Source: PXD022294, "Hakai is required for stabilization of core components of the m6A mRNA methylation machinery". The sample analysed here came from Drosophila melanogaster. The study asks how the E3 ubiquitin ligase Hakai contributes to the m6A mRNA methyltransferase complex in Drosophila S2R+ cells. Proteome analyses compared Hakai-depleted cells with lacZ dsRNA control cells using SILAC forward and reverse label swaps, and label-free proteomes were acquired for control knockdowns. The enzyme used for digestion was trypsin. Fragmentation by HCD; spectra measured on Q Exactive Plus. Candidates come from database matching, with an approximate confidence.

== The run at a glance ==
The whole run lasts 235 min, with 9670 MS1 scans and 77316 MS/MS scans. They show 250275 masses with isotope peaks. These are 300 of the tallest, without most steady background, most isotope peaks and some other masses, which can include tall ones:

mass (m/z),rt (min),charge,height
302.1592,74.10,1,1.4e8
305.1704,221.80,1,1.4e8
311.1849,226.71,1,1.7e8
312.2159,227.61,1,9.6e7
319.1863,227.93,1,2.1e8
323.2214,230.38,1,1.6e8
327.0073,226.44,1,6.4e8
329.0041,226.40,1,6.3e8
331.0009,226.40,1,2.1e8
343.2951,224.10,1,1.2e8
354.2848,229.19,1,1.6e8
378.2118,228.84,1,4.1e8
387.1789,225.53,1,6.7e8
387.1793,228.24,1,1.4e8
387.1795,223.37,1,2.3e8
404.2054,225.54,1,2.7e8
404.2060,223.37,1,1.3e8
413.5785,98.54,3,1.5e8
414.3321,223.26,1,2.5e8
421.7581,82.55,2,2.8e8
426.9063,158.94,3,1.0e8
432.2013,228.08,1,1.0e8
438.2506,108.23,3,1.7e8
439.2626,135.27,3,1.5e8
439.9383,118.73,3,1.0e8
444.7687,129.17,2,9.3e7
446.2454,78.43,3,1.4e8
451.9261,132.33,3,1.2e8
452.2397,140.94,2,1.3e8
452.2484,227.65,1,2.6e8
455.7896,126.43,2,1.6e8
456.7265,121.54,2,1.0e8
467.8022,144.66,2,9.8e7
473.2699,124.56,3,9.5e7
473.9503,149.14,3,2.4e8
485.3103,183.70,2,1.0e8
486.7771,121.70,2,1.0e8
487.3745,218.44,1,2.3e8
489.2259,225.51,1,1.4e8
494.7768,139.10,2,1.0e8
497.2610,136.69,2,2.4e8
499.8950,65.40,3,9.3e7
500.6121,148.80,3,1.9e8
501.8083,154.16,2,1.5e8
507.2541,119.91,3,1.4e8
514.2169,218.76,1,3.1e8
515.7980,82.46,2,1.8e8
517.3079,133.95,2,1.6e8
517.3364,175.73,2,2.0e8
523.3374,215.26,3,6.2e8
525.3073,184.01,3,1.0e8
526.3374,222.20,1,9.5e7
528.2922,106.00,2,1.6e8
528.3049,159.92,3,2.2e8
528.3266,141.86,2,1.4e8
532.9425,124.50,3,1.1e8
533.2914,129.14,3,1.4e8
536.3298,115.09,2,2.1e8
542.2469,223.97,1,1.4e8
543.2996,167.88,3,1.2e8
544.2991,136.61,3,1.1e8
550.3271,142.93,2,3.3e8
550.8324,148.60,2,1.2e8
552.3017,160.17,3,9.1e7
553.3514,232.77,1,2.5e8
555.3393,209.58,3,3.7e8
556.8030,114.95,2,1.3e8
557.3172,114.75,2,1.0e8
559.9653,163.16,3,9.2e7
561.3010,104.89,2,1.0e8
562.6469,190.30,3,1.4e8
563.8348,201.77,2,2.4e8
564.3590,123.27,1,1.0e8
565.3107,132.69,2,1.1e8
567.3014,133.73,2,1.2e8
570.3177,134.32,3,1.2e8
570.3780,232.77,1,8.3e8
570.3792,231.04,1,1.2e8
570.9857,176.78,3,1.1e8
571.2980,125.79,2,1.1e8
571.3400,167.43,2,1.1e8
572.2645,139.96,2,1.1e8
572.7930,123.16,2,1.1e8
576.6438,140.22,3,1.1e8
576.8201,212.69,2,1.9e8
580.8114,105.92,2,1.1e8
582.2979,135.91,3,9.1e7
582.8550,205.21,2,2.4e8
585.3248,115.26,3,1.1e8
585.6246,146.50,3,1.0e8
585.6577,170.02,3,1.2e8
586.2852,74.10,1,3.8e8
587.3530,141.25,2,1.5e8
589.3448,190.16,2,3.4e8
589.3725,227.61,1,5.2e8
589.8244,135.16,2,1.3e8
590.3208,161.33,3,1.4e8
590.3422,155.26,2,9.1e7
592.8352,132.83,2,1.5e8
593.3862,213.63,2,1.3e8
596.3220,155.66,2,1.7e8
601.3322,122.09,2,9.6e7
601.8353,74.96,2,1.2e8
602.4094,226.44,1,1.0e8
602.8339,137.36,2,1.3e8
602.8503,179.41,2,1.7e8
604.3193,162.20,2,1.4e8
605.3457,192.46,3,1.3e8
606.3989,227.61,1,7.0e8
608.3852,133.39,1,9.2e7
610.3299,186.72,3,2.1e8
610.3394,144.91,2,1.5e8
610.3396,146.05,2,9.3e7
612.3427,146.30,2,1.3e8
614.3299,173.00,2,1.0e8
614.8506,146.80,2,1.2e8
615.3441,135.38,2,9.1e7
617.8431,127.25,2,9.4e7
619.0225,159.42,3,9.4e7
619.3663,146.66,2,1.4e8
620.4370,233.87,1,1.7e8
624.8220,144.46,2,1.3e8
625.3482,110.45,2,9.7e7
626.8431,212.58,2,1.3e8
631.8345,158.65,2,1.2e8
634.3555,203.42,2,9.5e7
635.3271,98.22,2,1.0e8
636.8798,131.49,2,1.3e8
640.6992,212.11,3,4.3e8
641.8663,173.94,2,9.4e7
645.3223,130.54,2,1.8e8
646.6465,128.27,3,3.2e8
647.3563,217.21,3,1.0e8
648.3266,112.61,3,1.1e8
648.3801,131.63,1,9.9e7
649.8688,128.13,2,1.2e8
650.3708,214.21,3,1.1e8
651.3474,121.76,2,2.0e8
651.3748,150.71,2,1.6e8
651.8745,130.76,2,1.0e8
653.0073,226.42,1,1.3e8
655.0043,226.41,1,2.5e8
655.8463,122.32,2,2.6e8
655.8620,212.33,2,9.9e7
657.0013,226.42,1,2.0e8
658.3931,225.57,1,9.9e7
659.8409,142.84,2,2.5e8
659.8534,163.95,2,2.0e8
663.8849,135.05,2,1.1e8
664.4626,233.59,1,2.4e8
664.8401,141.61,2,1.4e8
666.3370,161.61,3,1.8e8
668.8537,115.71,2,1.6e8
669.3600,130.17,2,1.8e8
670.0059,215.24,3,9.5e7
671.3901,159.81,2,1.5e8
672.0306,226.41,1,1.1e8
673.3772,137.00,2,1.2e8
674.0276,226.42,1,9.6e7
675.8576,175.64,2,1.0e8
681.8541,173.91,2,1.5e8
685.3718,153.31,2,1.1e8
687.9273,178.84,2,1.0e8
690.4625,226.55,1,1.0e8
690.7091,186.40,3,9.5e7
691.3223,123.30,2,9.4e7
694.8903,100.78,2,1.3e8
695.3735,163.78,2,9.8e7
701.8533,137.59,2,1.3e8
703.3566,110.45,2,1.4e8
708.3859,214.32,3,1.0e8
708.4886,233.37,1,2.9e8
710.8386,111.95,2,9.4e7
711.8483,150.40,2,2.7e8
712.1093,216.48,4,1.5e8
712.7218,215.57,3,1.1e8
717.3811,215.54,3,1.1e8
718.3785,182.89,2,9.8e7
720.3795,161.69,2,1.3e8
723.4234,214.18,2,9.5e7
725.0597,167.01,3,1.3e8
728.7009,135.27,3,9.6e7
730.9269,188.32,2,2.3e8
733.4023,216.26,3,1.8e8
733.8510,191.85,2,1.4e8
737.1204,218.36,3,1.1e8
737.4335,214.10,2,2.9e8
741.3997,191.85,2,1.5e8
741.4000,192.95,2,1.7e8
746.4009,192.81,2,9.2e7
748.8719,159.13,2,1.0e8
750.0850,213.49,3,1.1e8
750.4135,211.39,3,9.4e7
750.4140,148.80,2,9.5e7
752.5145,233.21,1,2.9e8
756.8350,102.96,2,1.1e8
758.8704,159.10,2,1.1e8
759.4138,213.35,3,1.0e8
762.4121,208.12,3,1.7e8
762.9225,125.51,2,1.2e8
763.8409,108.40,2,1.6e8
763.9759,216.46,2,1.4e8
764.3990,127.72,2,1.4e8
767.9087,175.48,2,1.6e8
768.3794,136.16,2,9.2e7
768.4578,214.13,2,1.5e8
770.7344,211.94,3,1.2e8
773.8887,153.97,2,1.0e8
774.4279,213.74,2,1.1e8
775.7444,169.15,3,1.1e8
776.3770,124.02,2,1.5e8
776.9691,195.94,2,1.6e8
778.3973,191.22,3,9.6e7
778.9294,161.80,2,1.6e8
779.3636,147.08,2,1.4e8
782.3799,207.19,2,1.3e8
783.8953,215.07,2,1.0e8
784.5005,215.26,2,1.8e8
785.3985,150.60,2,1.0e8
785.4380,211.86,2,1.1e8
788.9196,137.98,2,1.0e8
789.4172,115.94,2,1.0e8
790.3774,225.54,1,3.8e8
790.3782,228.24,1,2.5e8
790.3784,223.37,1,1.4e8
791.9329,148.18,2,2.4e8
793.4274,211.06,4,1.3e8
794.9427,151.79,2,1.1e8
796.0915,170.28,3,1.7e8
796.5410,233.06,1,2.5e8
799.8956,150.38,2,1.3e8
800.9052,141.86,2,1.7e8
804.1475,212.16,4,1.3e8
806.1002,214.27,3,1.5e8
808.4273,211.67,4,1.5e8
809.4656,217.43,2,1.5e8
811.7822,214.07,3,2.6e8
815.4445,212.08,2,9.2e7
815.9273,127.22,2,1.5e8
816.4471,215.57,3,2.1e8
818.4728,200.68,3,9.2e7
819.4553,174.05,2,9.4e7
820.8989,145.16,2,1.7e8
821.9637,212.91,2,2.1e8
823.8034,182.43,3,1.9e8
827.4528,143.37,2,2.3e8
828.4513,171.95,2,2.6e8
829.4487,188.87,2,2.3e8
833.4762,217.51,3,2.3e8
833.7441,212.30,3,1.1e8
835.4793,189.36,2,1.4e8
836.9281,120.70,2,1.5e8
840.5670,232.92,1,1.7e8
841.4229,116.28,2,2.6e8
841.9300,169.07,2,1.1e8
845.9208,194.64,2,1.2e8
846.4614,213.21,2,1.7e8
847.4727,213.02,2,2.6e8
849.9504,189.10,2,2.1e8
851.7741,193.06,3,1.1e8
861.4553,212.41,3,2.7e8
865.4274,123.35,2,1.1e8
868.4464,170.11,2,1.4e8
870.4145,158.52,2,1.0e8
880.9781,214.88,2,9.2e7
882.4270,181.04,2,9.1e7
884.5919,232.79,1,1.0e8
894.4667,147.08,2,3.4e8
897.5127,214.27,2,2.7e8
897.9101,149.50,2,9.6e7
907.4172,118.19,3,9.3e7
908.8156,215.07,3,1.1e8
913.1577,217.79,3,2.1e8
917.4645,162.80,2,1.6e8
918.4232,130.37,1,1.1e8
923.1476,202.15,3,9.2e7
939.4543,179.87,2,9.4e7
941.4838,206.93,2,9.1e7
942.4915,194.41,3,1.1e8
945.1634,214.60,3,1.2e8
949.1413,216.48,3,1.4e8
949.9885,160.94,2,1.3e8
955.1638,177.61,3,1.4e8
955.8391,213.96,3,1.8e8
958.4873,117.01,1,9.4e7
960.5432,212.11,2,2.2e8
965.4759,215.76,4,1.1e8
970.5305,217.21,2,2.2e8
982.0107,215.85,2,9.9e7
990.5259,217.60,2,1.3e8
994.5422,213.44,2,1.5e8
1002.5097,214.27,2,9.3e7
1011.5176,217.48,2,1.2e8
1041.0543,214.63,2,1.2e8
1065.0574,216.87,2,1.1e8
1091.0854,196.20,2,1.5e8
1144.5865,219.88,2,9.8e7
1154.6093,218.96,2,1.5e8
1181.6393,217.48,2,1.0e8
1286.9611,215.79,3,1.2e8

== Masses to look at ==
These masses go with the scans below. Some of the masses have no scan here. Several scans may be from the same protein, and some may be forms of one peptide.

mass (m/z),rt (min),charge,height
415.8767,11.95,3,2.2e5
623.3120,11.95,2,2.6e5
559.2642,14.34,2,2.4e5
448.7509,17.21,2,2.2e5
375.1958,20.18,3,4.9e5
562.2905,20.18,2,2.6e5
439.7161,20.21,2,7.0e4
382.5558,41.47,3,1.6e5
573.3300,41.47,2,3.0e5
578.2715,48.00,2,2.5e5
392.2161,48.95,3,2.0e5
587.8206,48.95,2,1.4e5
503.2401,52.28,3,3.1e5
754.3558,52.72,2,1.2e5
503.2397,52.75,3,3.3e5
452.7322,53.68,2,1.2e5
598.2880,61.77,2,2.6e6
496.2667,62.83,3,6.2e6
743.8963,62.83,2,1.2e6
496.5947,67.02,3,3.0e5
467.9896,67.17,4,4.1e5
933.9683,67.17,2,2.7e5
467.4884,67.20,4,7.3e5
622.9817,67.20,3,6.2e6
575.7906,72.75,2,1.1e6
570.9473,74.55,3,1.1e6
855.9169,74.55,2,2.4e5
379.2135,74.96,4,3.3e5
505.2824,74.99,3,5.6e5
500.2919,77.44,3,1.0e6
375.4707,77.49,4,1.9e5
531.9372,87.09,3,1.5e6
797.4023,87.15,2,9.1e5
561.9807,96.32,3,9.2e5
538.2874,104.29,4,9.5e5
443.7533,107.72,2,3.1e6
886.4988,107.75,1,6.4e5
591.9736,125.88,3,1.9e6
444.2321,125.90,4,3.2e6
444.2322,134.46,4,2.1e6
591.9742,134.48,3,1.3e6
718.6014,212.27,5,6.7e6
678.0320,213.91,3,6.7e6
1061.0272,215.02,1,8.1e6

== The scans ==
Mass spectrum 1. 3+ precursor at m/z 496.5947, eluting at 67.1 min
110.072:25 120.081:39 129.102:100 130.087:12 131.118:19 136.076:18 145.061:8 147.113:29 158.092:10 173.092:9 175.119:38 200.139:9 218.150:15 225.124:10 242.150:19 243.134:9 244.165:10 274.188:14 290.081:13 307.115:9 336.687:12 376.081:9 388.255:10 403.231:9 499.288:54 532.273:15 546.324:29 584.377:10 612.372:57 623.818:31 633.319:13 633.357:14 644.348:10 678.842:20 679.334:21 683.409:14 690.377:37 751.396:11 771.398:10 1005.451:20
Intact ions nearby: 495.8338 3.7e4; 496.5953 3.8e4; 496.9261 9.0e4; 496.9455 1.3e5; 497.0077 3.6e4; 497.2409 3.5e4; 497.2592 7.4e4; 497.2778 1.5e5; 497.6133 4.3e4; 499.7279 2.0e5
Ion assignments: 175.119 = y1+ +R; 274.188 = y2+ +V; 403.231 = y3+ +E; 532.273 = y4+ +Q[Deamidated]; 633.319 = y5+ +T; 1005.451 = y8+ +ENE; 623.818 = y10++ +LK; 242.150 = b2+ +LQ; 612.372 = b5+ +LKE; 158.092 = y1-NH3+; 678.842 = y11-H2O++; 679.334 = y11-NH3++; 225.124 = b2-NH3+; 584.377 = a5+; 499.288 = internal QLKE
Match: LQLKENETQ[Deamidated]EVR, probability 99%

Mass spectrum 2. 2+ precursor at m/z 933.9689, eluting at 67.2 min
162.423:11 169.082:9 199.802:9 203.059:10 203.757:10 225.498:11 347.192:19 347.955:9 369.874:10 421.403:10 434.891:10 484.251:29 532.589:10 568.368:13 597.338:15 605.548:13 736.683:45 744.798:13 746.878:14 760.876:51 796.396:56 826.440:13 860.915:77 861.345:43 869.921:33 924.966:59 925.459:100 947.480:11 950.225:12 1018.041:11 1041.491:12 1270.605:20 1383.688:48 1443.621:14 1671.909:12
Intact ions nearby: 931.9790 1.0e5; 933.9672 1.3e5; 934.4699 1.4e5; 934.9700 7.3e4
Ion assignments: 347.192 = y3+ +AEK; 484.251 = y4+ +H; 597.338 = y5+ +L; 1041.491 = y9+; 826.440 = b7+; 1270.605 = b11+; 1383.688 = b12+ +L; 760.876 = b13++ +H; 796.396 = b14++ +A; 860.915 = b15++ +E; 924.966 = prec-H2O++; 925.459 = prec-NH3++
Match: RLNEEIASNNELHAEK, probability 90%

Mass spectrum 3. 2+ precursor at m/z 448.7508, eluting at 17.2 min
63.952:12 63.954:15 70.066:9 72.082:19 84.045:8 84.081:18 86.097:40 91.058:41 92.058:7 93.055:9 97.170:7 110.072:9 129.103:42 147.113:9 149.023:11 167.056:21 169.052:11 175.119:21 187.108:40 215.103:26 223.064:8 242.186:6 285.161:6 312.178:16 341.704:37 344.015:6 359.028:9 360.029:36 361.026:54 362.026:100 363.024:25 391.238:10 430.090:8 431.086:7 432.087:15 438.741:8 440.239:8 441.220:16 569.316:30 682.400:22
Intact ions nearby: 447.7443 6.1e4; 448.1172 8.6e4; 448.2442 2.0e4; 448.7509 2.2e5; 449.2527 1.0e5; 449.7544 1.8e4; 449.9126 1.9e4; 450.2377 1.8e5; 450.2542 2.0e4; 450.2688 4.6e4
Ion assignments: 175.119 = y1+ +R; 312.178 = y2+ +H; 441.220 = y3+ +E; 569.316 = y4+ +K; 285.161 = y4++; 682.400 = y5+ +L; 341.704 = y5++; 391.238 = y6++ +V; 215.103 = b2+ +DV; 187.108 = a2+; 440.239 = prec-NH3++; 72.082 = imm. V; 84.045 = imm. E-H2O; 84.081 = imm. K-NH3; 86.097 = imm. L/I; 110.072 = imm. H
Match: DVLKEHR, probability 99%

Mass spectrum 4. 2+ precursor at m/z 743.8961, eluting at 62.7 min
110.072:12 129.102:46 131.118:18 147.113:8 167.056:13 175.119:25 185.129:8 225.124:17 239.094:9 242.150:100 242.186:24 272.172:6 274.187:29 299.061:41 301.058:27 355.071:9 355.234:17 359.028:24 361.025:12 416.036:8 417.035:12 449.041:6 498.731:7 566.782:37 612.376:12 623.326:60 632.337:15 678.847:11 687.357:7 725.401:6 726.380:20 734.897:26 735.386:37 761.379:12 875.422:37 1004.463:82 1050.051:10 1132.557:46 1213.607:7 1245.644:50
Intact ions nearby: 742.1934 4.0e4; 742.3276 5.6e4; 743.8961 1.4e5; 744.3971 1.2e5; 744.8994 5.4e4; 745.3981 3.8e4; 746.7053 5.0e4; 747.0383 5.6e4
Against scan 1, the neutral mass is about 0.98 Da lighter. The peaks in common include that scan's b2+, b5+, y1+ and y2+. Moved by the same mass, divided by the ion's charge: that scan's y5+ to 632.337, y8+ to 1004.463, y10++ to 623.326.
Ion assignments: 175.119 = y1+ +R; 274.187 = y2+ +V; 632.337 = y5+ +TQE; 761.379 = y6+ +E; 875.422 = y7+ +N; 1004.463 = y8+ +E; 1132.557 = y9+ +K; 566.782 = y9++; 1245.644 = y10+ +L; 623.326 = y10++; 687.357 = y11++ +Q; 242.150 = b2+ +LQ; 355.234 = b3+ +L; 612.376 = b5+ +KE; 1213.607 = b10+; 678.847 = y11-NH3++; 225.124 = b2-NH3+; 734.897 = prec-H2O++; 735.386 = prec-NH3++; 242.186 = internal LK
Match: LQLKENETQEVR, probability 99%

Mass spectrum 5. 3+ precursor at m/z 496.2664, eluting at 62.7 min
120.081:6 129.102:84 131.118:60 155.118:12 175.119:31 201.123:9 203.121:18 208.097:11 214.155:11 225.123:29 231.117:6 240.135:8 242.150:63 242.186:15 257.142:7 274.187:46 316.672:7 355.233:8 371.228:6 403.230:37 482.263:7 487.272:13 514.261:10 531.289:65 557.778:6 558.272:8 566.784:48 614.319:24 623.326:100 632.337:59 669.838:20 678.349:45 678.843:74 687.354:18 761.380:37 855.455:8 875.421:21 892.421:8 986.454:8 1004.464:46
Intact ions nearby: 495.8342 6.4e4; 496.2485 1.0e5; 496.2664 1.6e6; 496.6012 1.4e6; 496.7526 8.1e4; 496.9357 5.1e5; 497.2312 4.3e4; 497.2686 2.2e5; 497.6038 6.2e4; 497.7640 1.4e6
The same neutral mass as scan 4, in a different charge state and at about the same time. The peaks in common include scan 4's y2+, y5+, y6+, y7+, y8+, y9++, y10++ and y11++.
Ion assignments: 175.119 = y1+ +R; 274.187 = y2+ +V; 403.230 = y3+ +E; 531.289 = y4+ +Q; 632.337 = y5+ +T; 316.672 = y5++; 761.380 = y6+ +E; 875.421 = y7+ +N; 1004.464 = y8+ +E; 566.784 = y9++ +K; 623.326 = y10++ +L; 687.354 = y11++ +Q; 242.150 = b2+ +LQ; 355.233 = b3+ +L; 855.455 = b7+; 514.261 = y4-NH3+; 257.142 = y4-H2O++; 986.454 = y8-H2O+; 557.778 = y9-H2O++; 558.272 = y9-NH3++; 678.349 = y11-H2O++; 678.843 = y11-NH3++; 225.123 = b2-NH3+; 214.155 = a2+; 242.186 = internal LK; 371.228 = internal LKE
Match: LQLKENETQEVR, probability 99%

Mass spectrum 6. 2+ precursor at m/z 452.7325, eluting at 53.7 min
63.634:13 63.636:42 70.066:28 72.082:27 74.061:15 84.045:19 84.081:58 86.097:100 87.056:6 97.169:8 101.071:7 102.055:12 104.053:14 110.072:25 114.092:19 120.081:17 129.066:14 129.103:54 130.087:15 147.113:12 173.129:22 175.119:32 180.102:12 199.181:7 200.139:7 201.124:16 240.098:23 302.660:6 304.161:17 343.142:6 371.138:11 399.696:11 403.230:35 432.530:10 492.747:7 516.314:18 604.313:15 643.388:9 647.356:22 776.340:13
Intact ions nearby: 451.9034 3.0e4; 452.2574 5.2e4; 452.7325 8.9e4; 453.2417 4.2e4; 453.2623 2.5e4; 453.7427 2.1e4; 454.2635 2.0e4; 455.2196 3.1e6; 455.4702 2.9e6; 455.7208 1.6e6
Ion assignments: 175.119 = y1+ +R; 304.161 = y2+ +E; 403.230 = y3+ +V; 516.314 = y4+ +I; 647.356 = y5+ +M; 240.098 = b2-H2O+; 371.138 = b3-H2O+; 102.055 = a1+; 72.082 = imm. V; 84.045 = imm. E-H2O; 86.097 = imm. L/I; 101.071 = imm. Q; 104.053 = imm. M
Match: EQMIVER, probability 95%

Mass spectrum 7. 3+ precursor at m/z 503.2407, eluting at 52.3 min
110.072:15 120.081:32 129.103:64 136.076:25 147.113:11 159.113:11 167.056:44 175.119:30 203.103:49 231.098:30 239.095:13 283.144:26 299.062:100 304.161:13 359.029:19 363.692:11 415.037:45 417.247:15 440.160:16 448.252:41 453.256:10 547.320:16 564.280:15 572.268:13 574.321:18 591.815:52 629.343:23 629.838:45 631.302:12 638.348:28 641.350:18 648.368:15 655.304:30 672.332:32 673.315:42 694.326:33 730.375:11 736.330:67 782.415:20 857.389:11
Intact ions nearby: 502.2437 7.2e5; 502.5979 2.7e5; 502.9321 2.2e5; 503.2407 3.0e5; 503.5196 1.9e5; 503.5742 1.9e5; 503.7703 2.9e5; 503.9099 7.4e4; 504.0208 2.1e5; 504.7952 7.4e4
Ion assignments: 175.119 = y1+ +R; 304.161 = y2+ +E; 417.247 = y3+ +L; 564.280 = y4+ +M[Oxidation]; 736.330 = y6+ +GD; 572.268 = b5+; 673.315 = b6+ +T; 672.332 = y6-CH4SO+; 120.081 = b2-H2O++; 655.304 = b6-H2O+
Match: KQEGETVGDM[Oxidation]LER, probability 99%

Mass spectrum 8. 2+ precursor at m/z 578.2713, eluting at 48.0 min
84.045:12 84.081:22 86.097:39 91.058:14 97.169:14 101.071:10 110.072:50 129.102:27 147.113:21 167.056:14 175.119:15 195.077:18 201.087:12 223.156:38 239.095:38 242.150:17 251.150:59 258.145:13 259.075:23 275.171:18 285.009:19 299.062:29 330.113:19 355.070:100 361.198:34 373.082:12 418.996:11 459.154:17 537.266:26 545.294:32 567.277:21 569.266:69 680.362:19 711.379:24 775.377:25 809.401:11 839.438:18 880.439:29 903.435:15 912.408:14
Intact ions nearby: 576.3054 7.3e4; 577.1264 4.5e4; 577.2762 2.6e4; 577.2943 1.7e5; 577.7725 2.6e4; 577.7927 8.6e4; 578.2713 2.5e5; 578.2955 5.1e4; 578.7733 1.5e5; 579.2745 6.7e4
Ion assignments: 147.113 = y1+ +K; 275.171 = y2+ +Q; 567.277 = y4+ +YE; 680.362 = y5+ +L; 809.401 = y6+ +E; 880.439 = y7+ +A; 129.102 = y1-H2O+; 258.145 = y2-NH3+; 259.075 = b2-NH3+; 330.113 = b3-NH3+; 459.154 = b4-NH3+; 101.071 = a1+; 569.266 = prec-H2O++; 84.045 = imm. E-H2O; 84.081 = imm. K-NH3; 86.097 = imm. L/I
Match: QM[Oxidation]AELYEQK, probability 99%

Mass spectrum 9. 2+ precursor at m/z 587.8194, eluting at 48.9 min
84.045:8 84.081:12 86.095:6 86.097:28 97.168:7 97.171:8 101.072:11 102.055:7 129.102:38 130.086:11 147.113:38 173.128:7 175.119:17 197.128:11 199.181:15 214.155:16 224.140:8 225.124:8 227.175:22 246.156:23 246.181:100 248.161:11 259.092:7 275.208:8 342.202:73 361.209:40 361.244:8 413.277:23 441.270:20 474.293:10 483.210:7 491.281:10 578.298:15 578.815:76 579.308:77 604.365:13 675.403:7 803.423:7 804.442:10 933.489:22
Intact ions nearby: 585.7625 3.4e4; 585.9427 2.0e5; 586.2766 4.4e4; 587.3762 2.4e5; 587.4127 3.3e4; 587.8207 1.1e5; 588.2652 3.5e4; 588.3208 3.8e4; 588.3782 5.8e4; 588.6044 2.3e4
Ion assignments: 147.113 = y1+ +K; 275.208 = y2+ +K; 491.281 = y4+ +SE; 604.365 = y5+ +L; 675.403 = y6+ +A; 804.442 = y7+ +E; 933.489 = y8+ +E; 129.102 = y1-H2O+; 130.086 = y1-NH3+; 224.140 = b2-H2O+; 225.124 = b2-NH3+; 483.210 = b4-NH3+; 101.072 = a1+; 214.155 = a2+; 578.815 = prec-H2O++; 579.308 = prec-NH3++; 259.092 = internal EE; 84.045 = imm. E-H2O; 84.081 = imm. K-NH3; 86.097 = imm. L/I; 102.055 = imm. E
Match: QLEEALSEKK, probability 99%

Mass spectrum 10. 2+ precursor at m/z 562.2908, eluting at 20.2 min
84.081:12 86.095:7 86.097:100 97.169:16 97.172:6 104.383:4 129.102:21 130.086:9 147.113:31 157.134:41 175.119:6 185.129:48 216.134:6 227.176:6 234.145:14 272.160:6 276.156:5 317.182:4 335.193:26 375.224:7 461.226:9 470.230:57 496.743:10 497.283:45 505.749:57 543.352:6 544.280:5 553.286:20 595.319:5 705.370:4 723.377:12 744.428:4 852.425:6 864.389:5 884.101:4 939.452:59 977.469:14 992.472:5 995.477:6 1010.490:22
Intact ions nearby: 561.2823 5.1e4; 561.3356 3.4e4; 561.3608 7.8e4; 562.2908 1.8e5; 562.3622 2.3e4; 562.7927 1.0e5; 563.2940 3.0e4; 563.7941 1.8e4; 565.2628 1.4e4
Ion assignments: 147.113 = y1+ +K; 276.156 = y2+ +E; 595.319 = y4+ +RY; 723.377 = y5+ +Q; 852.425 = y6+ +E; 939.452 = y7+ +S; 470.230 = y7++; 1010.490 = y8+ +A; 505.749 = y8++; 185.129 = b2+ +IA; 272.160 = b3+ +S; 977.469 = b8+; 129.102 = y1-H2O+; 130.086 = y1-NH3+; 705.370 = y5-H2O+; 461.226 = y7-H2O++; 992.472 = y8-H2O+; 496.743 = y8-H2O++; 157.134 = a2+; 553.286 = prec-H2O++; 84.081 = imm. K-NH3; 86.097 = imm. L/I
Match: IASEQRYEK, probability 99%

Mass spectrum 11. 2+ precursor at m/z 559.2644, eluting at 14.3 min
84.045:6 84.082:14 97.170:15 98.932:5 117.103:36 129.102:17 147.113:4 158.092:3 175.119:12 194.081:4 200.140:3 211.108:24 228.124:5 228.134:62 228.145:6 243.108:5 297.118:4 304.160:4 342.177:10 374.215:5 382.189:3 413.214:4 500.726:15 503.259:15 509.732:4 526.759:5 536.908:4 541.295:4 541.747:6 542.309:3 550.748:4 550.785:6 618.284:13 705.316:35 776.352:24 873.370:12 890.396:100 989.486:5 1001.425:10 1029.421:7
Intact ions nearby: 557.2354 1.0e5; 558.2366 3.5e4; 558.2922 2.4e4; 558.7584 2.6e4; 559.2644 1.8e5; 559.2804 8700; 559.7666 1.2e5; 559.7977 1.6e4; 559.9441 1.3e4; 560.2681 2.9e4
Ion assignments: 175.119 = y1+ +R; 374.215 = y3+ +AQ; 503.259 = y4+ +E; 618.284 = y5+ +D; 705.316 = y6+ +S; 776.352 = y7+ +A; 890.396 = y8+ +N; 509.732 = y9++ +Q; 228.134 = b2+ +VQ; 342.177 = b3+ +N; 413.214 = b4+ +A; 158.092 = y1-NH3+; 873.370 = y8-NH3+; 1001.425 = y9-NH3+; 500.726 = y9-H2O++; 211.108 = b2-NH3+; 200.140 = a2+; 550.748 = prec-NH3++; 243.108 = internal QN; 84.045 = imm. E-H2O
Match: VQNASDEAQR, probability 99%

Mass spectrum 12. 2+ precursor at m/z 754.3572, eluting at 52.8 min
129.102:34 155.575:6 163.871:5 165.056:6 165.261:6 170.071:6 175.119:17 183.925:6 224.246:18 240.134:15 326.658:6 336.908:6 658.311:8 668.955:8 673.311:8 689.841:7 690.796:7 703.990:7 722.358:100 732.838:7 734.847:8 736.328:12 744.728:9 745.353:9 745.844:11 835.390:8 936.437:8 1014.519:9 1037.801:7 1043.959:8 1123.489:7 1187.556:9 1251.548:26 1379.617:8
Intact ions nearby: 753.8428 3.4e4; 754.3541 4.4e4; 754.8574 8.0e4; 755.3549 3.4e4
Same neutral mass as scan 7, at another charge and at about the same time. Shared peaks include that scan's b6+, y1+ and y6+.
Ion assignments: 175.119 = y1+ +R; 736.328 = y6+; 835.390 = y7+ +V; 936.437 = y8+ +T; 1251.548 = y11+ +EGE; 1379.617 = y12+ +Q; 673.311 = b6+; 1187.556 = y11-CH4SO+; 240.134 = b2-NH3+; 722.358 = prec-CH4SO++; 745.353 = prec-H2O++; 745.844 = prec-NH3++
Match: KQEGETVGDM[Oxidation]LER, probability 99%

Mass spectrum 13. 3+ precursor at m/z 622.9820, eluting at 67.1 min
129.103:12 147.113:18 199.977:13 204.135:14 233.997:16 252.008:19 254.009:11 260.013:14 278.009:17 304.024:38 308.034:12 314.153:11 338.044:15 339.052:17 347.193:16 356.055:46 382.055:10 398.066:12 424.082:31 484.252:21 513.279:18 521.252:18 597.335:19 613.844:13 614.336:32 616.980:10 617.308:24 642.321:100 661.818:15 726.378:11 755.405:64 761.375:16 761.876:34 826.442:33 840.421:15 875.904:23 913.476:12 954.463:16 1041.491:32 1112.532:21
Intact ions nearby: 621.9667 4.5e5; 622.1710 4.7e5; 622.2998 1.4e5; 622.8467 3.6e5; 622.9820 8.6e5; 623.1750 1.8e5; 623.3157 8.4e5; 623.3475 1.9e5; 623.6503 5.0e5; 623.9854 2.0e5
The same neutral mass as scan 2, in a different charge state and at about the same time. Shared peaks include that scan's b7+, y3+, y4+, y5+ and y9+.
Ion assignments: 147.113 = y1+ +K; 347.193 = y3+ +AE; 484.252 = y4+ +H; 597.335 = y5+ +L; 726.378 = y6+ +E; 840.421 = y7+ +N; 954.463 = y8+ +N; 1041.491 = y9+ +S; 521.252 = y9++; 1112.532 = y10+ +A; 513.279 = b4+; 642.321 = b5+ +E; 755.405 = b6+ +I; 826.442 = b7+ +A; 913.476 = b8+ +S; 129.103 = y1-H2O+; 616.980 = prec-H2O+++; 617.308 = prec-NH3+++
Match: RLNEEIASNNELHAEK, probability 99%

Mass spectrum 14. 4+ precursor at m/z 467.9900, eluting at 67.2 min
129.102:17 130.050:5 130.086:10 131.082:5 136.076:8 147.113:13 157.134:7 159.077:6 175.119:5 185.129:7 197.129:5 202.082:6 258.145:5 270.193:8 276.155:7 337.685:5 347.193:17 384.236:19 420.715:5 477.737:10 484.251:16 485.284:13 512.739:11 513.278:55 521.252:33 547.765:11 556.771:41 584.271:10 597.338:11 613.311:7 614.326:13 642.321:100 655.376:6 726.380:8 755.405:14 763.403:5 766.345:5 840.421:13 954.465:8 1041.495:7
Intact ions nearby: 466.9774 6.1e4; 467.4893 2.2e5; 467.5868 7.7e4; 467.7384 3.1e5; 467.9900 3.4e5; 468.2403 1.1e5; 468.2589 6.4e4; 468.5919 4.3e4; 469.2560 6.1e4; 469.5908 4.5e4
Ion assignments: 147.113 = y1+ +K; 276.155 = y2+ +E; 347.193 = y3+ +A; 484.251 = y4+ +H; 597.338 = y5+ +L; 726.380 = y6+ +E; 840.421 = y7+ +N; 420.715 = y7++; 954.465 = y8+ +N; 477.737 = y8++; 1041.495 = y9+ +S; 521.252 = y9++; 556.771 = y10++ +A; 613.311 = y11++ +I; 270.193 = b2+ +RL; 384.236 = b3+ +N; 513.278 = b4+ +E; 642.321 = b5+ +E; 755.405 = b6+ +I; 129.102 = y1-H2O+; 130.086 = y1-NH3+; 258.145 = y2-H2O+; 512.739 = y9-NH3++; 547.765 = y10-H2O++; 485.284 = a4+; 614.326 = a5+; 131.082 = internal AS-CO; 157.134 = internal IA-CO; 159.077 = internal AS; 185.129 = internal IA; 202.082 = internal SN
Match: RLNEEIASNNELHAEK via the M+2 peak, probability 99%

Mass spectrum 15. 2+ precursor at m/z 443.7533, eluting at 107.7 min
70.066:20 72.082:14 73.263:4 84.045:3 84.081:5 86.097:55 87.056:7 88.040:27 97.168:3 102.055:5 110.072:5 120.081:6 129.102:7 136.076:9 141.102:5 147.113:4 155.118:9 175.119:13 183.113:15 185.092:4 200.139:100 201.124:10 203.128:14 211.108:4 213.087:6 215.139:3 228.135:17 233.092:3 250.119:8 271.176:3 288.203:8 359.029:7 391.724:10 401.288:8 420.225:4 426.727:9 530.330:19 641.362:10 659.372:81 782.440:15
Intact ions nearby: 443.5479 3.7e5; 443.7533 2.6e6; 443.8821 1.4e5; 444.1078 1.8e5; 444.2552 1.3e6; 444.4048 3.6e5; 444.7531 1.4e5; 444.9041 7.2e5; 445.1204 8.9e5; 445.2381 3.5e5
Ion assignments: 175.119 = y1+ +R; 288.203 = y2+ +L; 401.288 = y3+ +I; 530.330 = y4+ +E; 659.372 = y5+ +E; 228.135 = b2+ +NI; 271.176 = y2-NH3+; 641.362 = y5-H2O+; 211.108 = b2-NH3+; 87.056 = a1+; 200.139 = a2+; 84.045 = imm. E-H2O; 86.097 = imm. L/I; 102.055 = imm. E
Match: NIEEILR, probability 90%

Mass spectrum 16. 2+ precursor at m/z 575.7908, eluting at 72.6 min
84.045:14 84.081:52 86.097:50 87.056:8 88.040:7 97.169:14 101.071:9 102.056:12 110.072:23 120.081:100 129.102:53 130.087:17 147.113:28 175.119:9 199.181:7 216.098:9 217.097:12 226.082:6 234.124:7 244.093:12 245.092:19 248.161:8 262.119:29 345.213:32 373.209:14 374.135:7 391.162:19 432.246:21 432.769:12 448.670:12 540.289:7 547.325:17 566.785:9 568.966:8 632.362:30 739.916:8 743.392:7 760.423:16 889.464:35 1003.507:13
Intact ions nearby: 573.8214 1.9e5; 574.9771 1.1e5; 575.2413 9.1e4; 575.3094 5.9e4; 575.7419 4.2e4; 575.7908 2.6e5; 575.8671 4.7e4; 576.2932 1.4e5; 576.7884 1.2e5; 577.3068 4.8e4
Ion assignments: 147.113 = y1+ +K; 248.161 = y2+ +T; 345.213 = y3+ +P; 432.246 = y4+ +S; 632.362 = y6+ +SL; 760.423 = y7+ +Q; 889.464 = y8+ +E; 1003.507 = y9+ +N; 262.119 = b2+ +FN; 391.162 = b3+ +E; 129.102 = y1-H2O+; 130.087 = y1-NH3+; 743.392 = y7-NH3+; 245.092 = b2-NH3+; 374.135 = b3-NH3+; 234.124 = a2+; 566.785 = prec-H2O++; 216.098 = internal QS; 226.082 = internal NE-H2O; 244.093 = internal NE; 84.045 = imm. E-H2O; 84.081 = imm. K-NH3; 86.097 = imm. L/I; 87.056 = imm. N; 101.071 = imm. Q; 102.056 = imm. E; 120.081 = imm. F
Match: FNEQSLSPTK, probability 99%

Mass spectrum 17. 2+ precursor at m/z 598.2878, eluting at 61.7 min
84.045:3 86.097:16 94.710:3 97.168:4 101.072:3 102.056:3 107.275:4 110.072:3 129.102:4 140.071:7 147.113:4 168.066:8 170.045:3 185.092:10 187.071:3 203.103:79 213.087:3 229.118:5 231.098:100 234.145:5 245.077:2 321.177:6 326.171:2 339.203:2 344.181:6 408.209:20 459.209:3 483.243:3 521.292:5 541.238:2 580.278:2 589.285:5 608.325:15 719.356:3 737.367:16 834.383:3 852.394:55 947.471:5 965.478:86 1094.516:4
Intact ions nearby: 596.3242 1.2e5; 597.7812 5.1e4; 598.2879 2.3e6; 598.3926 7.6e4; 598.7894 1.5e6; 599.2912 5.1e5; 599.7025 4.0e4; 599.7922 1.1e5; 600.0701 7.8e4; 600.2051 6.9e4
Ion assignments: 147.113 = y1+ +K; 234.145 = y2+ +S; 321.177 = y3+ +S; 408.209 = y4+ +S; 521.292 = y5+ +I; 608.325 = y6+ +S; 737.367 = y7+ +E; 852.394 = y8+ +D; 965.478 = y9+ +L; 483.243 = y9++; 1094.516 = y10+ +E; 231.098 = b2+ +TE; 344.181 = b3+ +L; 459.209 = b4+ +D; 129.102 = y1-H2O+; 719.356 = y7-H2O+; 834.383 = y8-H2O+; 947.471 = y9-H2O+; 213.087 = b2-H2O+; 326.171 = b3-H2O+; 203.103 = a2+; 589.285 = prec-H2O++; 229.118 = internal LD; 245.077 = internal DE; 84.045 = imm. E-H2O; 86.097 = imm. L/I; 102.056 = imm. E
Match: TELDESISSSK, probability 99%

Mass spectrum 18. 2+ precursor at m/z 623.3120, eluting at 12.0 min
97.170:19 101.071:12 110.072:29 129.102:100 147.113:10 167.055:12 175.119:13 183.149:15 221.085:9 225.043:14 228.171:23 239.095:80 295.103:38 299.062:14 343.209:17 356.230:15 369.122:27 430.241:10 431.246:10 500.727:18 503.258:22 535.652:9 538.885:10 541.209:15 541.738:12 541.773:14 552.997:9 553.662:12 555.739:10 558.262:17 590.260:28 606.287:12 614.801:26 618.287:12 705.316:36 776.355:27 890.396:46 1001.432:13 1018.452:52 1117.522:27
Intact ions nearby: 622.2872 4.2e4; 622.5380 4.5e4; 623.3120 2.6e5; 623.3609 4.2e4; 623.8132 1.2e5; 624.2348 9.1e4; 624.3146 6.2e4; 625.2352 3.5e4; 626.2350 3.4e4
Against scan 11, this peptide measures about 128.10 Da heavier. Shared peaks include that scan's y1+, y4+, y5+, y6+, y7+ and y8+. Moved by the same mass: that scan's b2+ to 356.230 (b3+ here).
Ion assignments: 175.119 = y1+ +R; 503.258 = y4+ +EAQ; 618.287 = y5+ +D; 705.316 = y6+ +S; 776.355 = y7+ +A; 890.396 = y8+ +N; 1018.452 = y9+ +Q; 1117.522 = y10+ +V; 228.171 = b2+ +KV; 356.230 = b3+ +Q; 1001.432 = y9-NH3+; 500.727 = y9-H2O++; 614.801 = prec-NH3++; 101.071 = imm. Q
Match: KVQNASDEAQR, probability 99%

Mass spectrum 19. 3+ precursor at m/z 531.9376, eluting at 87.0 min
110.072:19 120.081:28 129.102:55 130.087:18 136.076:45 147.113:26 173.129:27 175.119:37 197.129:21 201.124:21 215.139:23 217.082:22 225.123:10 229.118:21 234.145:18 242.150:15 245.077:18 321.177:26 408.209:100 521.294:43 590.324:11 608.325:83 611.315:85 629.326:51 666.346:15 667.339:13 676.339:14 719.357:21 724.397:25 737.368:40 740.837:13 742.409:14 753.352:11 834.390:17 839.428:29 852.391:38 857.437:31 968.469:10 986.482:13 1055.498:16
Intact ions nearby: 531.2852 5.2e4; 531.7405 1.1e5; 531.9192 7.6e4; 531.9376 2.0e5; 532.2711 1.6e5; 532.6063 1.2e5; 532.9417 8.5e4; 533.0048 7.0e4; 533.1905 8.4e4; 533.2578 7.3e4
Against scan 17, the neutral mass is about 398.23 Da heavier. Shared peaks include scan 17's y1+, y2+, y3+, y4+, y5+, y6+, y7+ and y8+. Shifted by that mass: scan 17's b2+ to 629.326 (b5+ here), b3+ to 742.409 (b6+ here), b4+ to 857.437 (b7+ here).
Ion assignments: 147.113 = y1+ +K; 234.145 = y2+ +S; 321.177 = y3+ +S; 408.209 = y4+ +S; 521.294 = y5+ +I; 608.325 = y6+ +S; 737.368 = y7+ +E; 852.391 = y8+ +D; 676.339 = y12++; 629.326 = b5+; 742.409 = b6+ +L; 857.437 = b7+ +D; 986.482 = b8+ +E; 129.102 = y1-H2O+; 130.087 = y1-NH3+; 719.357 = y7-H2O+; 834.390 = y8-H2O+; 667.339 = y12-H2O++; 225.123 = b2-H2O+; 611.315 = b5-H2O+; 724.397 = b6-H2O+; 839.428 = b7-H2O+; 968.469 = b8-H2O+; 1055.498 = b9-H2O+; 215.139 = a2+; 173.129 = internal SI-CO; 201.124 = internal SI; 217.082 = internal ES; 229.118 = internal LD; 245.077 = internal DE
Match: EIRTELDESISSSK, probability 99%

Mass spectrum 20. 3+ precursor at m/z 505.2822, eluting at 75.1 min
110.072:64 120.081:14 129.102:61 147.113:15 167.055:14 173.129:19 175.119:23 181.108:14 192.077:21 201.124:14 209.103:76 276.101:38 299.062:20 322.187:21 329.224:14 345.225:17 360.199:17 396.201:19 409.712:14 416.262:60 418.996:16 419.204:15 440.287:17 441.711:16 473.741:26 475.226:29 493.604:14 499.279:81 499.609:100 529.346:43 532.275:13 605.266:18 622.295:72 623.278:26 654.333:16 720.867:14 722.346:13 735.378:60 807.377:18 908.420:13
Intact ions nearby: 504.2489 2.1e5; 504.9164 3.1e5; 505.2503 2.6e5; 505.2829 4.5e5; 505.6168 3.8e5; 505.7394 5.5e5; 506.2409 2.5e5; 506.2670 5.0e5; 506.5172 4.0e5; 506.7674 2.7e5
Ion assignments: 175.119 = y1+ +R; 345.225 = y3+ +AV; 416.262 = y4+ +A; 529.346 = y5+ +L; 329.224 = y6++ +K; 499.279 = prec-H2O+++; 499.609 = prec-NH3+++
Match: QNEKLEDKLAAVR, probability 90%

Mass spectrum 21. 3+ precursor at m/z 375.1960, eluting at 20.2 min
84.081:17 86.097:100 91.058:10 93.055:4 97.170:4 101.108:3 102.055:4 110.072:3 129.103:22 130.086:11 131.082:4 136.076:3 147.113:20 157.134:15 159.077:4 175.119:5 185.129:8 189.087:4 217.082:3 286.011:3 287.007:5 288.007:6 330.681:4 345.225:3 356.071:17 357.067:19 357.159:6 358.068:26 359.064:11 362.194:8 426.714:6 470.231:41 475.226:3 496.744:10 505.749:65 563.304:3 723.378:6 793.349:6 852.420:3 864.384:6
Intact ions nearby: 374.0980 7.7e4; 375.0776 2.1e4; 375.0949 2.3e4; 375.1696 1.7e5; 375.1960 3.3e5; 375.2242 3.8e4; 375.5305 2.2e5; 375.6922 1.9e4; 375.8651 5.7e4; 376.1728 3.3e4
Same neutral mass as scan 10, at another charge and at about the same time. Shared peaks include scan 10's b2+, y1+, y5+, y6+, y7++ and y8++.
Ion assignments: 147.113 = y1+ +K; 723.378 = y5+; 362.194 = y5++; 852.420 = y6+ +E; 426.714 = y6++; 470.231 = y7++ +S; 505.749 = y8++ +A; 185.129 = b2+ +IA; 129.103 = y1-H2O+; 130.086 = y1-NH3+; 496.744 = y8-H2O++; 157.134 = a2+; 131.082 = internal AS-CO; 159.077 = internal AS; 189.087 = internal SE-CO; 217.082 = internal SE; 84.081 = imm. K-NH3; 86.097 = imm. L/I; 101.108 = imm. K; 102.055 = imm. E; 136.076 = imm. Y
Match: IASEQRYEK, probability 99%

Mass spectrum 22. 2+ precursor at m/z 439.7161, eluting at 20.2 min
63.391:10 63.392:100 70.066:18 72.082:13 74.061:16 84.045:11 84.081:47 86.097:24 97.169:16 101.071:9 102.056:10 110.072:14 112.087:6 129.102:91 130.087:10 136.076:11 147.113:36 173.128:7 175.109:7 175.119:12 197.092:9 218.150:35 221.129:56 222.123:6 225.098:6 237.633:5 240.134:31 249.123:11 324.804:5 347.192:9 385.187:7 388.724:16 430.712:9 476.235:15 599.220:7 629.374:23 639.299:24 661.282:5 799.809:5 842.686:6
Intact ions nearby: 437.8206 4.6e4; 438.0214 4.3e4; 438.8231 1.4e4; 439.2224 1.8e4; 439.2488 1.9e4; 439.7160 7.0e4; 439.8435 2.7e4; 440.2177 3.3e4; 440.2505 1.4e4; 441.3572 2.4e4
Ion assignments: 147.113 = y1+ +K; 218.150 = y2+ +A; 347.192 = y3+ +E; 476.235 = y4+ +E; 639.299 = y5+ +Y; 240.134 = b2+ +[Gln->pyro-Glu]-QK; 661.282 = b5+ +YEE; 129.102 = y1-H2O+; 130.087 = y1-NH3+; 222.123 = b2-H2O+; 385.187 = b3-H2O+; 84.045 = a1+; 430.712 = prec-H2O++; 84.081 = imm. K-NH3; 101.071 = imm. Q; 102.056 = imm. E; 136.076 = imm. Y
Match: [Gln->pyro-Glu]-QKYEEAK, probability 99%

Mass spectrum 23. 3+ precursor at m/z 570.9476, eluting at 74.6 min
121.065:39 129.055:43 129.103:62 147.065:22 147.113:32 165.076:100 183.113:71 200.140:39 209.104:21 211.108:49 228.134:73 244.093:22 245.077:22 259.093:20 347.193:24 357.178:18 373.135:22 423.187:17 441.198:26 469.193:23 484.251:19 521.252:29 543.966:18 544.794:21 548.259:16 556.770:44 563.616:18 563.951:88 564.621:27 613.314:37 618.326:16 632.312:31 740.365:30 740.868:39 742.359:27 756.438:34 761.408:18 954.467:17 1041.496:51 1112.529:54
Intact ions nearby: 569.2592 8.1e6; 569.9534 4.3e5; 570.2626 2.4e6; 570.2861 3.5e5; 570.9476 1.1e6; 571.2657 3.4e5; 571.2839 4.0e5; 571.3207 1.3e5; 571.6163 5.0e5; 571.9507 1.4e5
Compared with scan 2, the neutral mass is about 156.10 Da lighter. Recurring here: that scan's y3+, y4+ and y9+.
Ion assignments: 147.113 = y1+ +K; 347.193 = y3+ +AE; 484.251 = y4+ +H; 954.467 = y8+; 1041.496 = y9+ +S; 521.252 = y9++; 1112.529 = y10+ +A; 556.770 = y10++; 613.314 = y11++ +I; 742.359 = y13++ +EE; 228.134 = b2+ +LN; 357.178 = b3+ +E; 129.103 = y1-H2O+; 548.259 = y10-NH3++; 211.108 = b2-NH3+; 469.193 = b4-NH3+; 200.140 = a2+; 209.104 = internal HA; 244.093 = internal NE; 259.093 = internal EE; 373.135 = internal NEE
Match: LNEEIASNNELHAEK, probability 99%

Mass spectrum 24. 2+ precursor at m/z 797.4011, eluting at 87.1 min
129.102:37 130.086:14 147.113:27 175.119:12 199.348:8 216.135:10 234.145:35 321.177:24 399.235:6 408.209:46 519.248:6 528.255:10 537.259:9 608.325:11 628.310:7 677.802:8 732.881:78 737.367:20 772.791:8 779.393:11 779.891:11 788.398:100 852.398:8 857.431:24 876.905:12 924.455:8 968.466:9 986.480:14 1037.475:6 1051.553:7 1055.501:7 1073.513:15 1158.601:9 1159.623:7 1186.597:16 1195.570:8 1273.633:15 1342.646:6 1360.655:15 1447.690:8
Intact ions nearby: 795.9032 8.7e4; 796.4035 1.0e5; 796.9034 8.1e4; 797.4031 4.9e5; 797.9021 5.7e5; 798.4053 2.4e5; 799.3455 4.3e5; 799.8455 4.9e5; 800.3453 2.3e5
Same neutral mass as scan 19, in a different charge state and at about the same time. The peaks in common include scan 19's b8+, y1+, y2+, y3+, y4+, y6+, y7+ and y8+.
Ion assignments: 147.113 = y1+ +K; 234.145 = y2+ +S; 321.177 = y3+ +S; 408.209 = y4+ +S; 608.325 = y6+ +SI; 737.367 = y7+ +E; 852.398 = y8+ +D; 1195.570 = y11+ +TEL; 732.881 = y13++ +IR; 399.235 = b3+ +EIR; 857.431 = b7+; 986.480 = b8+ +E; 1073.513 = b9+ +S; 537.259 = b9++; 1186.597 = b10+ +I; 1273.633 = b11+ +S; 1360.655 = b12+ +S; 1447.690 = b13+ +S; 129.102 = y1-H2O+; 130.086 = y1-NH3+; 216.135 = y2-H2O+; 968.466 = b8-H2O+; 1055.501 = b9-H2O+; 528.255 = b9-H2O++; 628.310 = b11-H2O++; 1342.646 = b12-H2O+; 1158.601 = a10+; 788.398 = prec-H2O++
Match: EIRTELDESISSSK, probability 99%

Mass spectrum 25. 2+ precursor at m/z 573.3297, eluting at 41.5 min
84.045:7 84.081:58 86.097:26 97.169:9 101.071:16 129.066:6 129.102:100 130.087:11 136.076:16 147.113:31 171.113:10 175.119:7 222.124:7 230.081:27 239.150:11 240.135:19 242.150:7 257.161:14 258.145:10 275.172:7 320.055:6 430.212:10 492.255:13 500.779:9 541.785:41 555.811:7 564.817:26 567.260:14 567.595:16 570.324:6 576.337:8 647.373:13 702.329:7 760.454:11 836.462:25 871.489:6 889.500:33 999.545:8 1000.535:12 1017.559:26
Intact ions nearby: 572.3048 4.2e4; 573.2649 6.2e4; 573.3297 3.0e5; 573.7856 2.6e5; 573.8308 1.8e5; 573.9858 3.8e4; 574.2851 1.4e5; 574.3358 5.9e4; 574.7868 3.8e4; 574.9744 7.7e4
Ion assignments: 147.113 = y1+ +K; 275.172 = y2+ +Q; 576.337 = y5+ +STL; 647.373 = y6+ +A; 760.454 = y7+ +L; 889.500 = y8+ +E; 1017.559 = y9+ +Q; 257.161 = b2+ +KQ; 570.324 = b5+ +ELA; 871.489 = b8+ +STL; 999.545 = b9+ +Q; 129.102 = y1-H2O+; 130.087 = y1-NH3+; 258.145 = y2-NH3+; 1000.535 = y9-NH3+; 239.150 = b2-H2O+; 240.135 = b2-NH3+; 564.817 = prec-NH3++; 242.150 = internal LQ; 84.045 = imm. E-H2O; 84.081 = imm. K-NH3; 86.097 = imm. L/I; 101.071 = imm. Q
Match: KQELASTLQK, probability 99%

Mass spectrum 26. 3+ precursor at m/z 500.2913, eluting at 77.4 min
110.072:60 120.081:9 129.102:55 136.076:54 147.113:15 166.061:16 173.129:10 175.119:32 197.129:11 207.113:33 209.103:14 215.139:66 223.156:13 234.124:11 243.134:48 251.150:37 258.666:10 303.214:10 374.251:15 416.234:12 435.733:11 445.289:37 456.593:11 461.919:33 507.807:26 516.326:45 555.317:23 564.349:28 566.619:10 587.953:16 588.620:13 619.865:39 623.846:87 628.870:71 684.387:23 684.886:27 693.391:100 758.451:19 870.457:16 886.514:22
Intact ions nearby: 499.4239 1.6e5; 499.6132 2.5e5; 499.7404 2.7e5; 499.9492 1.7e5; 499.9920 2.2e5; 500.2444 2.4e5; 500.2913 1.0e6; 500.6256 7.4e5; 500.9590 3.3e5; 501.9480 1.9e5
Ion assignments: 175.119 = y1+ +R; 303.214 = y2+ +K; 374.251 = y3+ +A; 445.289 = y4+ +A; 516.326 = y5+ +A; 258.666 = y5++; 758.451 = y7+ +EL; 886.514 = y8+ +Q; 507.807 = y9++ +K; 564.349 = y10++ +L; 628.870 = y11++ +E; 693.391 = y12++ +E; 243.134 = b2+ +IE; 870.457 = b7+; 435.733 = b7++; 619.865 = y11-H2O++; 684.387 = y12-H2O++; 215.139 = a2+; 684.886 = y12-H2O++ iso1
Match: IEELKQELAAAKR, probability 99%

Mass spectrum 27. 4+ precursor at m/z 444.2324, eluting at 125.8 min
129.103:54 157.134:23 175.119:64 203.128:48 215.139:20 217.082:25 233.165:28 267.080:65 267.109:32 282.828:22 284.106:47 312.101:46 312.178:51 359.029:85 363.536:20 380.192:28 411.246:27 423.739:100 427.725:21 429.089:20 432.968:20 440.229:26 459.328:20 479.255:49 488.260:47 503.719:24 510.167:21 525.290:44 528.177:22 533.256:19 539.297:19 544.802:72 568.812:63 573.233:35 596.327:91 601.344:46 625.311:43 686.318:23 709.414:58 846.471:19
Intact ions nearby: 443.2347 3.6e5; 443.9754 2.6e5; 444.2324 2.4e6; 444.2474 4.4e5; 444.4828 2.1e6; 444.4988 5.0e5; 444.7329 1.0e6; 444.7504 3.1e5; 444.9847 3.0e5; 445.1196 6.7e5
Ion assignments: 175.119 = y1+ +R; 312.178 = y2+ +H; 411.246 = y3+ +V; 525.290 = y4+ +N; 596.327 = y5+ +A; 709.414 = y6+ +L; 846.471 = y7+ +H; 423.739 = y7++; 282.828 = y7+++; 488.260 = y8++ +E; 544.802 = y9++ +I; 363.536 = y9+++; 601.344 = y10++ +I; 573.233 = b4+; 686.318 = b5+ +I; 533.256 = b8++ +IEH; 625.311 = b10++ +LA; 479.255 = y8-H2O++; 217.082 = internal SE; 267.109 = internal EH; 380.192 = internal IEH
Match: C[Nethylmaleimide]KSEIIEHLANVHR, probability 99%

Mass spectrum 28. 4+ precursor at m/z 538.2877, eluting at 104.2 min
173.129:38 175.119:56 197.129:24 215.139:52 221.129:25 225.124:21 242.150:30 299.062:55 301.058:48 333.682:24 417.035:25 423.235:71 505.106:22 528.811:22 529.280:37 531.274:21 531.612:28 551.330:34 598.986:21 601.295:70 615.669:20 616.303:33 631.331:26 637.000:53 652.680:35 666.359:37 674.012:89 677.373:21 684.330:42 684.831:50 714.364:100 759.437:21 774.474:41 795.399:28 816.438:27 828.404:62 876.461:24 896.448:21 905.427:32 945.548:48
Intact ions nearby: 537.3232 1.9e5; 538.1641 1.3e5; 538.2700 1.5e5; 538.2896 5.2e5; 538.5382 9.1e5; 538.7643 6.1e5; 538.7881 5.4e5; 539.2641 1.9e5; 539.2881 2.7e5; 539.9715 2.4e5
Ion assignments: 759.437 = y6+; 816.438 = y13++; 598.986 = y14+++ +Y; 637.000 = y15+++ +N; 242.150 = b2+ +LQ; 225.124 = b2-NH3+
Match: LQNYKDM[Oxidation]LQQIKEQNLK, probability 75%

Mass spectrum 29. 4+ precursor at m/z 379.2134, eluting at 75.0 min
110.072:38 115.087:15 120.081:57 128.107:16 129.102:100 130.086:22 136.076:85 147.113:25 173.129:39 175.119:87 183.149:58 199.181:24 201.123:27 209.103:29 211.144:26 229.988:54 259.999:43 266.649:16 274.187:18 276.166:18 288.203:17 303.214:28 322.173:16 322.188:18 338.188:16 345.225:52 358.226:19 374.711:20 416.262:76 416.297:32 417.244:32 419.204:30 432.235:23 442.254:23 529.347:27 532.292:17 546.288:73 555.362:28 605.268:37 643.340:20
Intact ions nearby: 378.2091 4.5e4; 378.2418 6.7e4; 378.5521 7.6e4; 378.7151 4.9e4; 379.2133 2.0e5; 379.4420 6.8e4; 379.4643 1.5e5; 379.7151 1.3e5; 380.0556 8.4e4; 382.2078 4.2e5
The same neutral mass as scan 20, at another charge and at about the same time. Recurring here: scan 20's y1+, y3+, y4+ and y5+.
Ion assignments: 175.119 = y1+ +R; 274.187 = y2+ +V; 345.225 = y3+ +A; 416.262 = y4+ +A; 529.347 = y5+ +L; 442.254 = y8-H2O++; 374.711 = prec-H2O++++
Match: QNEKLEDKLAAVR, probability 90%

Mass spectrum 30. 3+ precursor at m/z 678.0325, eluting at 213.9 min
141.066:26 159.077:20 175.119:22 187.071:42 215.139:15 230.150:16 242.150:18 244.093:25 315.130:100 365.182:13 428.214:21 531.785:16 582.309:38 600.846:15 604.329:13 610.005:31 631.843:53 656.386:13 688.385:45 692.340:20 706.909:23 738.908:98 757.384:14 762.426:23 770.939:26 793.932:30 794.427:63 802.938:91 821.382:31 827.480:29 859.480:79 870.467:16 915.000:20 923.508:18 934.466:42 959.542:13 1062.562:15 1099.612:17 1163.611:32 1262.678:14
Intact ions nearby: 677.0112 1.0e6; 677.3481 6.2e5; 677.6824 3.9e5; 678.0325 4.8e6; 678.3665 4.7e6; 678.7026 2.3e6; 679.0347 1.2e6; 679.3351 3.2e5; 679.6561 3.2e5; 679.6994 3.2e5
Ion assignments: 175.119 = y1+ +R; 692.340 = y5+; 821.382 = y6+ +E; 934.466 = y7+ +L; 1062.562 = y8+ +K; 531.785 = y8++; 1163.611 = y9+ +T; 582.309 = y9++; 1262.678 = y10+ +V; 631.843 = y10++; 688.385 = y11++ +L; 738.908 = y12++ +T; 802.938 = y13++ +Q; 859.480 = y14++ +L; 923.508 = y15++ +Q; 187.071 = b2+ +AD; 315.130 = b3+ +Q; 428.214 = b4+ +L; 757.384 = y6-CH4SO+; 870.467 = y7-CH4SO+; 1099.612 = y9-CH4SO+; 656.386 = y11-CH4SO++; 706.909 = y12-CH4SO++; 770.939 = y13-CH4SO++; 793.932 = y13-H2O++; 794.427 = y13-NH3++; 827.480 = y14-CH4SO++; 915.000 = y15-NH3++; 159.077 = a2+; 215.139 = internal TL; 230.150 = internal TK; 242.150 = internal QL; 244.093 = internal DQ
Match: ADQLQTLVTKLEQM[Oxidation]LER, probability 99%

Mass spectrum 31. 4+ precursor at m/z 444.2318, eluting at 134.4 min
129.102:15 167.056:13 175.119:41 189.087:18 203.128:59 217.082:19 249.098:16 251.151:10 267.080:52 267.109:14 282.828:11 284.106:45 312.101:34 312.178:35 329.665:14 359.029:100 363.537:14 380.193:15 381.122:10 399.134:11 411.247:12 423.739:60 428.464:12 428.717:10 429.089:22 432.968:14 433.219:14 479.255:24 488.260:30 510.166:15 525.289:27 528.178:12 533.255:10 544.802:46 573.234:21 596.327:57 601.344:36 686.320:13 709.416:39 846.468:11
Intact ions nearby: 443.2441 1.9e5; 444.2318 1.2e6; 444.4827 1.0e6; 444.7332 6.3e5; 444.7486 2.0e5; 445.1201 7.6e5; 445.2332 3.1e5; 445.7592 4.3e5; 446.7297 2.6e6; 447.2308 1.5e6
The same precursor as scan 27, but 9 min later. The peaks in common include that scan's y6+, y7+, y7++, y7+++, y8++, y9++, y9+++ and y10++.
Ion assignments: 175.119 = y1+ +R; 312.178 = y2+ +H; 411.247 = y3+ +V; 525.289 = y4+ +N; 596.327 = y5+ +A; 709.416 = y6+ +L; 846.468 = y7+ +H; 423.739 = y7++; 282.828 = y7+++; 488.260 = y8++ +E; 544.802 = y9++ +I; 363.537 = y9+++; 601.344 = y10++ +I; 573.234 = b4+; 686.320 = b5+ +I; 533.255 = b8++ +IEH; 479.255 = y8-H2O++; 189.087 = internal SE-CO; 217.082 = internal SE; 249.098 = internal EH-H2O; 251.151 = internal HL; 267.109 = internal EH; 380.193 = internal IEH
Match: C[Nethylmaleimide]KSEIIEHLANVHR, probability 99%

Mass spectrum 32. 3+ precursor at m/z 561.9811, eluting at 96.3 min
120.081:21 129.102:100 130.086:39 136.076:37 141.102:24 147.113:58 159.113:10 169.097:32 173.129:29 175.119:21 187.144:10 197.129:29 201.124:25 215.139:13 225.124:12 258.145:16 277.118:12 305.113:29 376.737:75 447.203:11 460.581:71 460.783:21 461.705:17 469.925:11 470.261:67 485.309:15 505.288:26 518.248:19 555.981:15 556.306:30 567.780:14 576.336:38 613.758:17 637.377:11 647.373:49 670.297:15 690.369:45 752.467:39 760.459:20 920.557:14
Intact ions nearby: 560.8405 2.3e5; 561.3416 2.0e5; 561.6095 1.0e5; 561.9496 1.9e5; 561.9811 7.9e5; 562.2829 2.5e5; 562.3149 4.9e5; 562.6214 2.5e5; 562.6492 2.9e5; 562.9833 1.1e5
Relative to scan 25, this peptide measures about 538.28 Da heavier. Shared peaks include that scan's y1+, y5+, y6+ and y7+.
Ion assignments: 147.113 = y1+ +K; 576.336 = y5+; 647.373 = y6+ +A; 760.459 = y7+ +L; 637.377 = y11++; 225.124 = b2+ +[Gln->pyro-Glu]-QL; 129.102 = y1-H2O+; 130.086 = y1-NH3+; 258.145 = y2-NH3+; 197.129 = a2+; 555.981 = prec-H2O+++; 556.306 = prec-NH3+++
Match: [Gln->pyro-Glu]-QLADKKQELASTLQK, probability 90%

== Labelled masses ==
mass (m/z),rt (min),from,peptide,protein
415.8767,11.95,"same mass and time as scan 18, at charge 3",KVQNASDEAQR,sti
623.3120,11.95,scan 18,KVQNASDEAQR,sti
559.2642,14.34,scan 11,VQNASDEAQR,sti
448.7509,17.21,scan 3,DVLKEHR,sti
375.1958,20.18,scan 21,IASEQRYEK,sti
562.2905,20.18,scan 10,IASEQRYEK,sti
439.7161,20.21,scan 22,[Gln->pyro-Glu]-QKYEEAK,sti
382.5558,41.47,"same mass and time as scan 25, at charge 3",KQELASTLQK,sti
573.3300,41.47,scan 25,KQELASTLQK,sti
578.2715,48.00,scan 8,QM[Oxidation]AELYEQK,sti
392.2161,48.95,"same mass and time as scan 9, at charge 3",QLEEALSEKK,sti
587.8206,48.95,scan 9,QLEEALSEKK,sti
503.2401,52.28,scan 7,KQEGETVGDM[Oxidation]LER,sti
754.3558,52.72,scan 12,KQEGETVGDM[Oxidation]LER,sti
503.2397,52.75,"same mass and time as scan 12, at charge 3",KQEGETVGDM[Oxidation]LER,sti
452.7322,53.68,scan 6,EQMIVER,sti
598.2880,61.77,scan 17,TELDESISSSK,sti
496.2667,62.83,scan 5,LQLKENETQEVR,sti
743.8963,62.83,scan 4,LQLKENETQEVR,sti
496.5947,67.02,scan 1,LQLKENETQ[Deamidated]EVR,sti
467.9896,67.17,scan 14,RLNEEIASNNELHAEK via the M+2 peak,sti
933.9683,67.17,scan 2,RLNEEIASNNELHAEK,sti
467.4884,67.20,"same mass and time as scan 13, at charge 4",RLNEEIASNNELHAEK,sti
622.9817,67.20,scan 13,RLNEEIASNNELHAEK,sti
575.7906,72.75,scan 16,FNEQSLSPTK,sti
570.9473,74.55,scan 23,LNEEIASNNELHAEK,sti
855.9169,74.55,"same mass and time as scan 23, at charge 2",LNEEIASNNELHAEK,sti
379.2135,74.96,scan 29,QNEKLEDKLAAVR,sti
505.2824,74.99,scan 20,QNEKLEDKLAAVR,sti
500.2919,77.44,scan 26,IEELKQELAAAKR,sti
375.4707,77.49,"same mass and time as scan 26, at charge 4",IEELKQELAAAKR,sti
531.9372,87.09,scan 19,EIRTELDESISSSK,sti
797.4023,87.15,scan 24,EIRTELDESISSSK,sti
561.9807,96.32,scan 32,[Gln->pyro-Glu]-QLADKKQELASTLQK,sti
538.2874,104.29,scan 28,LQNYKDM[Oxidation]LQQIKEQNLK (uncertain),"sti, if the peptide is right"
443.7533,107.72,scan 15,NIEEILR,sti
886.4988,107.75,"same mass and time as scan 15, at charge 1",NIEEILR,sti
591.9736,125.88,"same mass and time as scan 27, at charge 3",C[Nethylmaleimide]KSEIIEHLANVHR,sti
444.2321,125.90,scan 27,C[Nethylmaleimide]KSEIIEHLANVHR,sti
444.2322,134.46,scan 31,C[Nethylmaleimide]KSEIIEHLANVHR,sti
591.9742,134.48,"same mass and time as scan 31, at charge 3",C[Nethylmaleimide]KSEIIEHLANVHR,sti
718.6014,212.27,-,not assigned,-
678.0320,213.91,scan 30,ADQLQTLVTKLEQM[Oxidation]LER,sti
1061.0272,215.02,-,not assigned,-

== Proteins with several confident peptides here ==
- Scans 1, 2, 3, 4, 5, 6, 7, 8, 9, 10, 11, 12, 13, 14, 15, 16, 17, 18, 19, 20, 21, 22, 23, 24, 25, 26, 27, 29, 30, 31 and 32: 22 peptides of non-specific serine/threonine protein kinase (sti, M9PI41). These scans cover residues 567-597, 646-654, 678-691, 703-725, 732-743, 809-835, 841-873, 889-898, 913-923, 939-958 and 970-983 of its 1858 residues. Scan 28 may belong here too.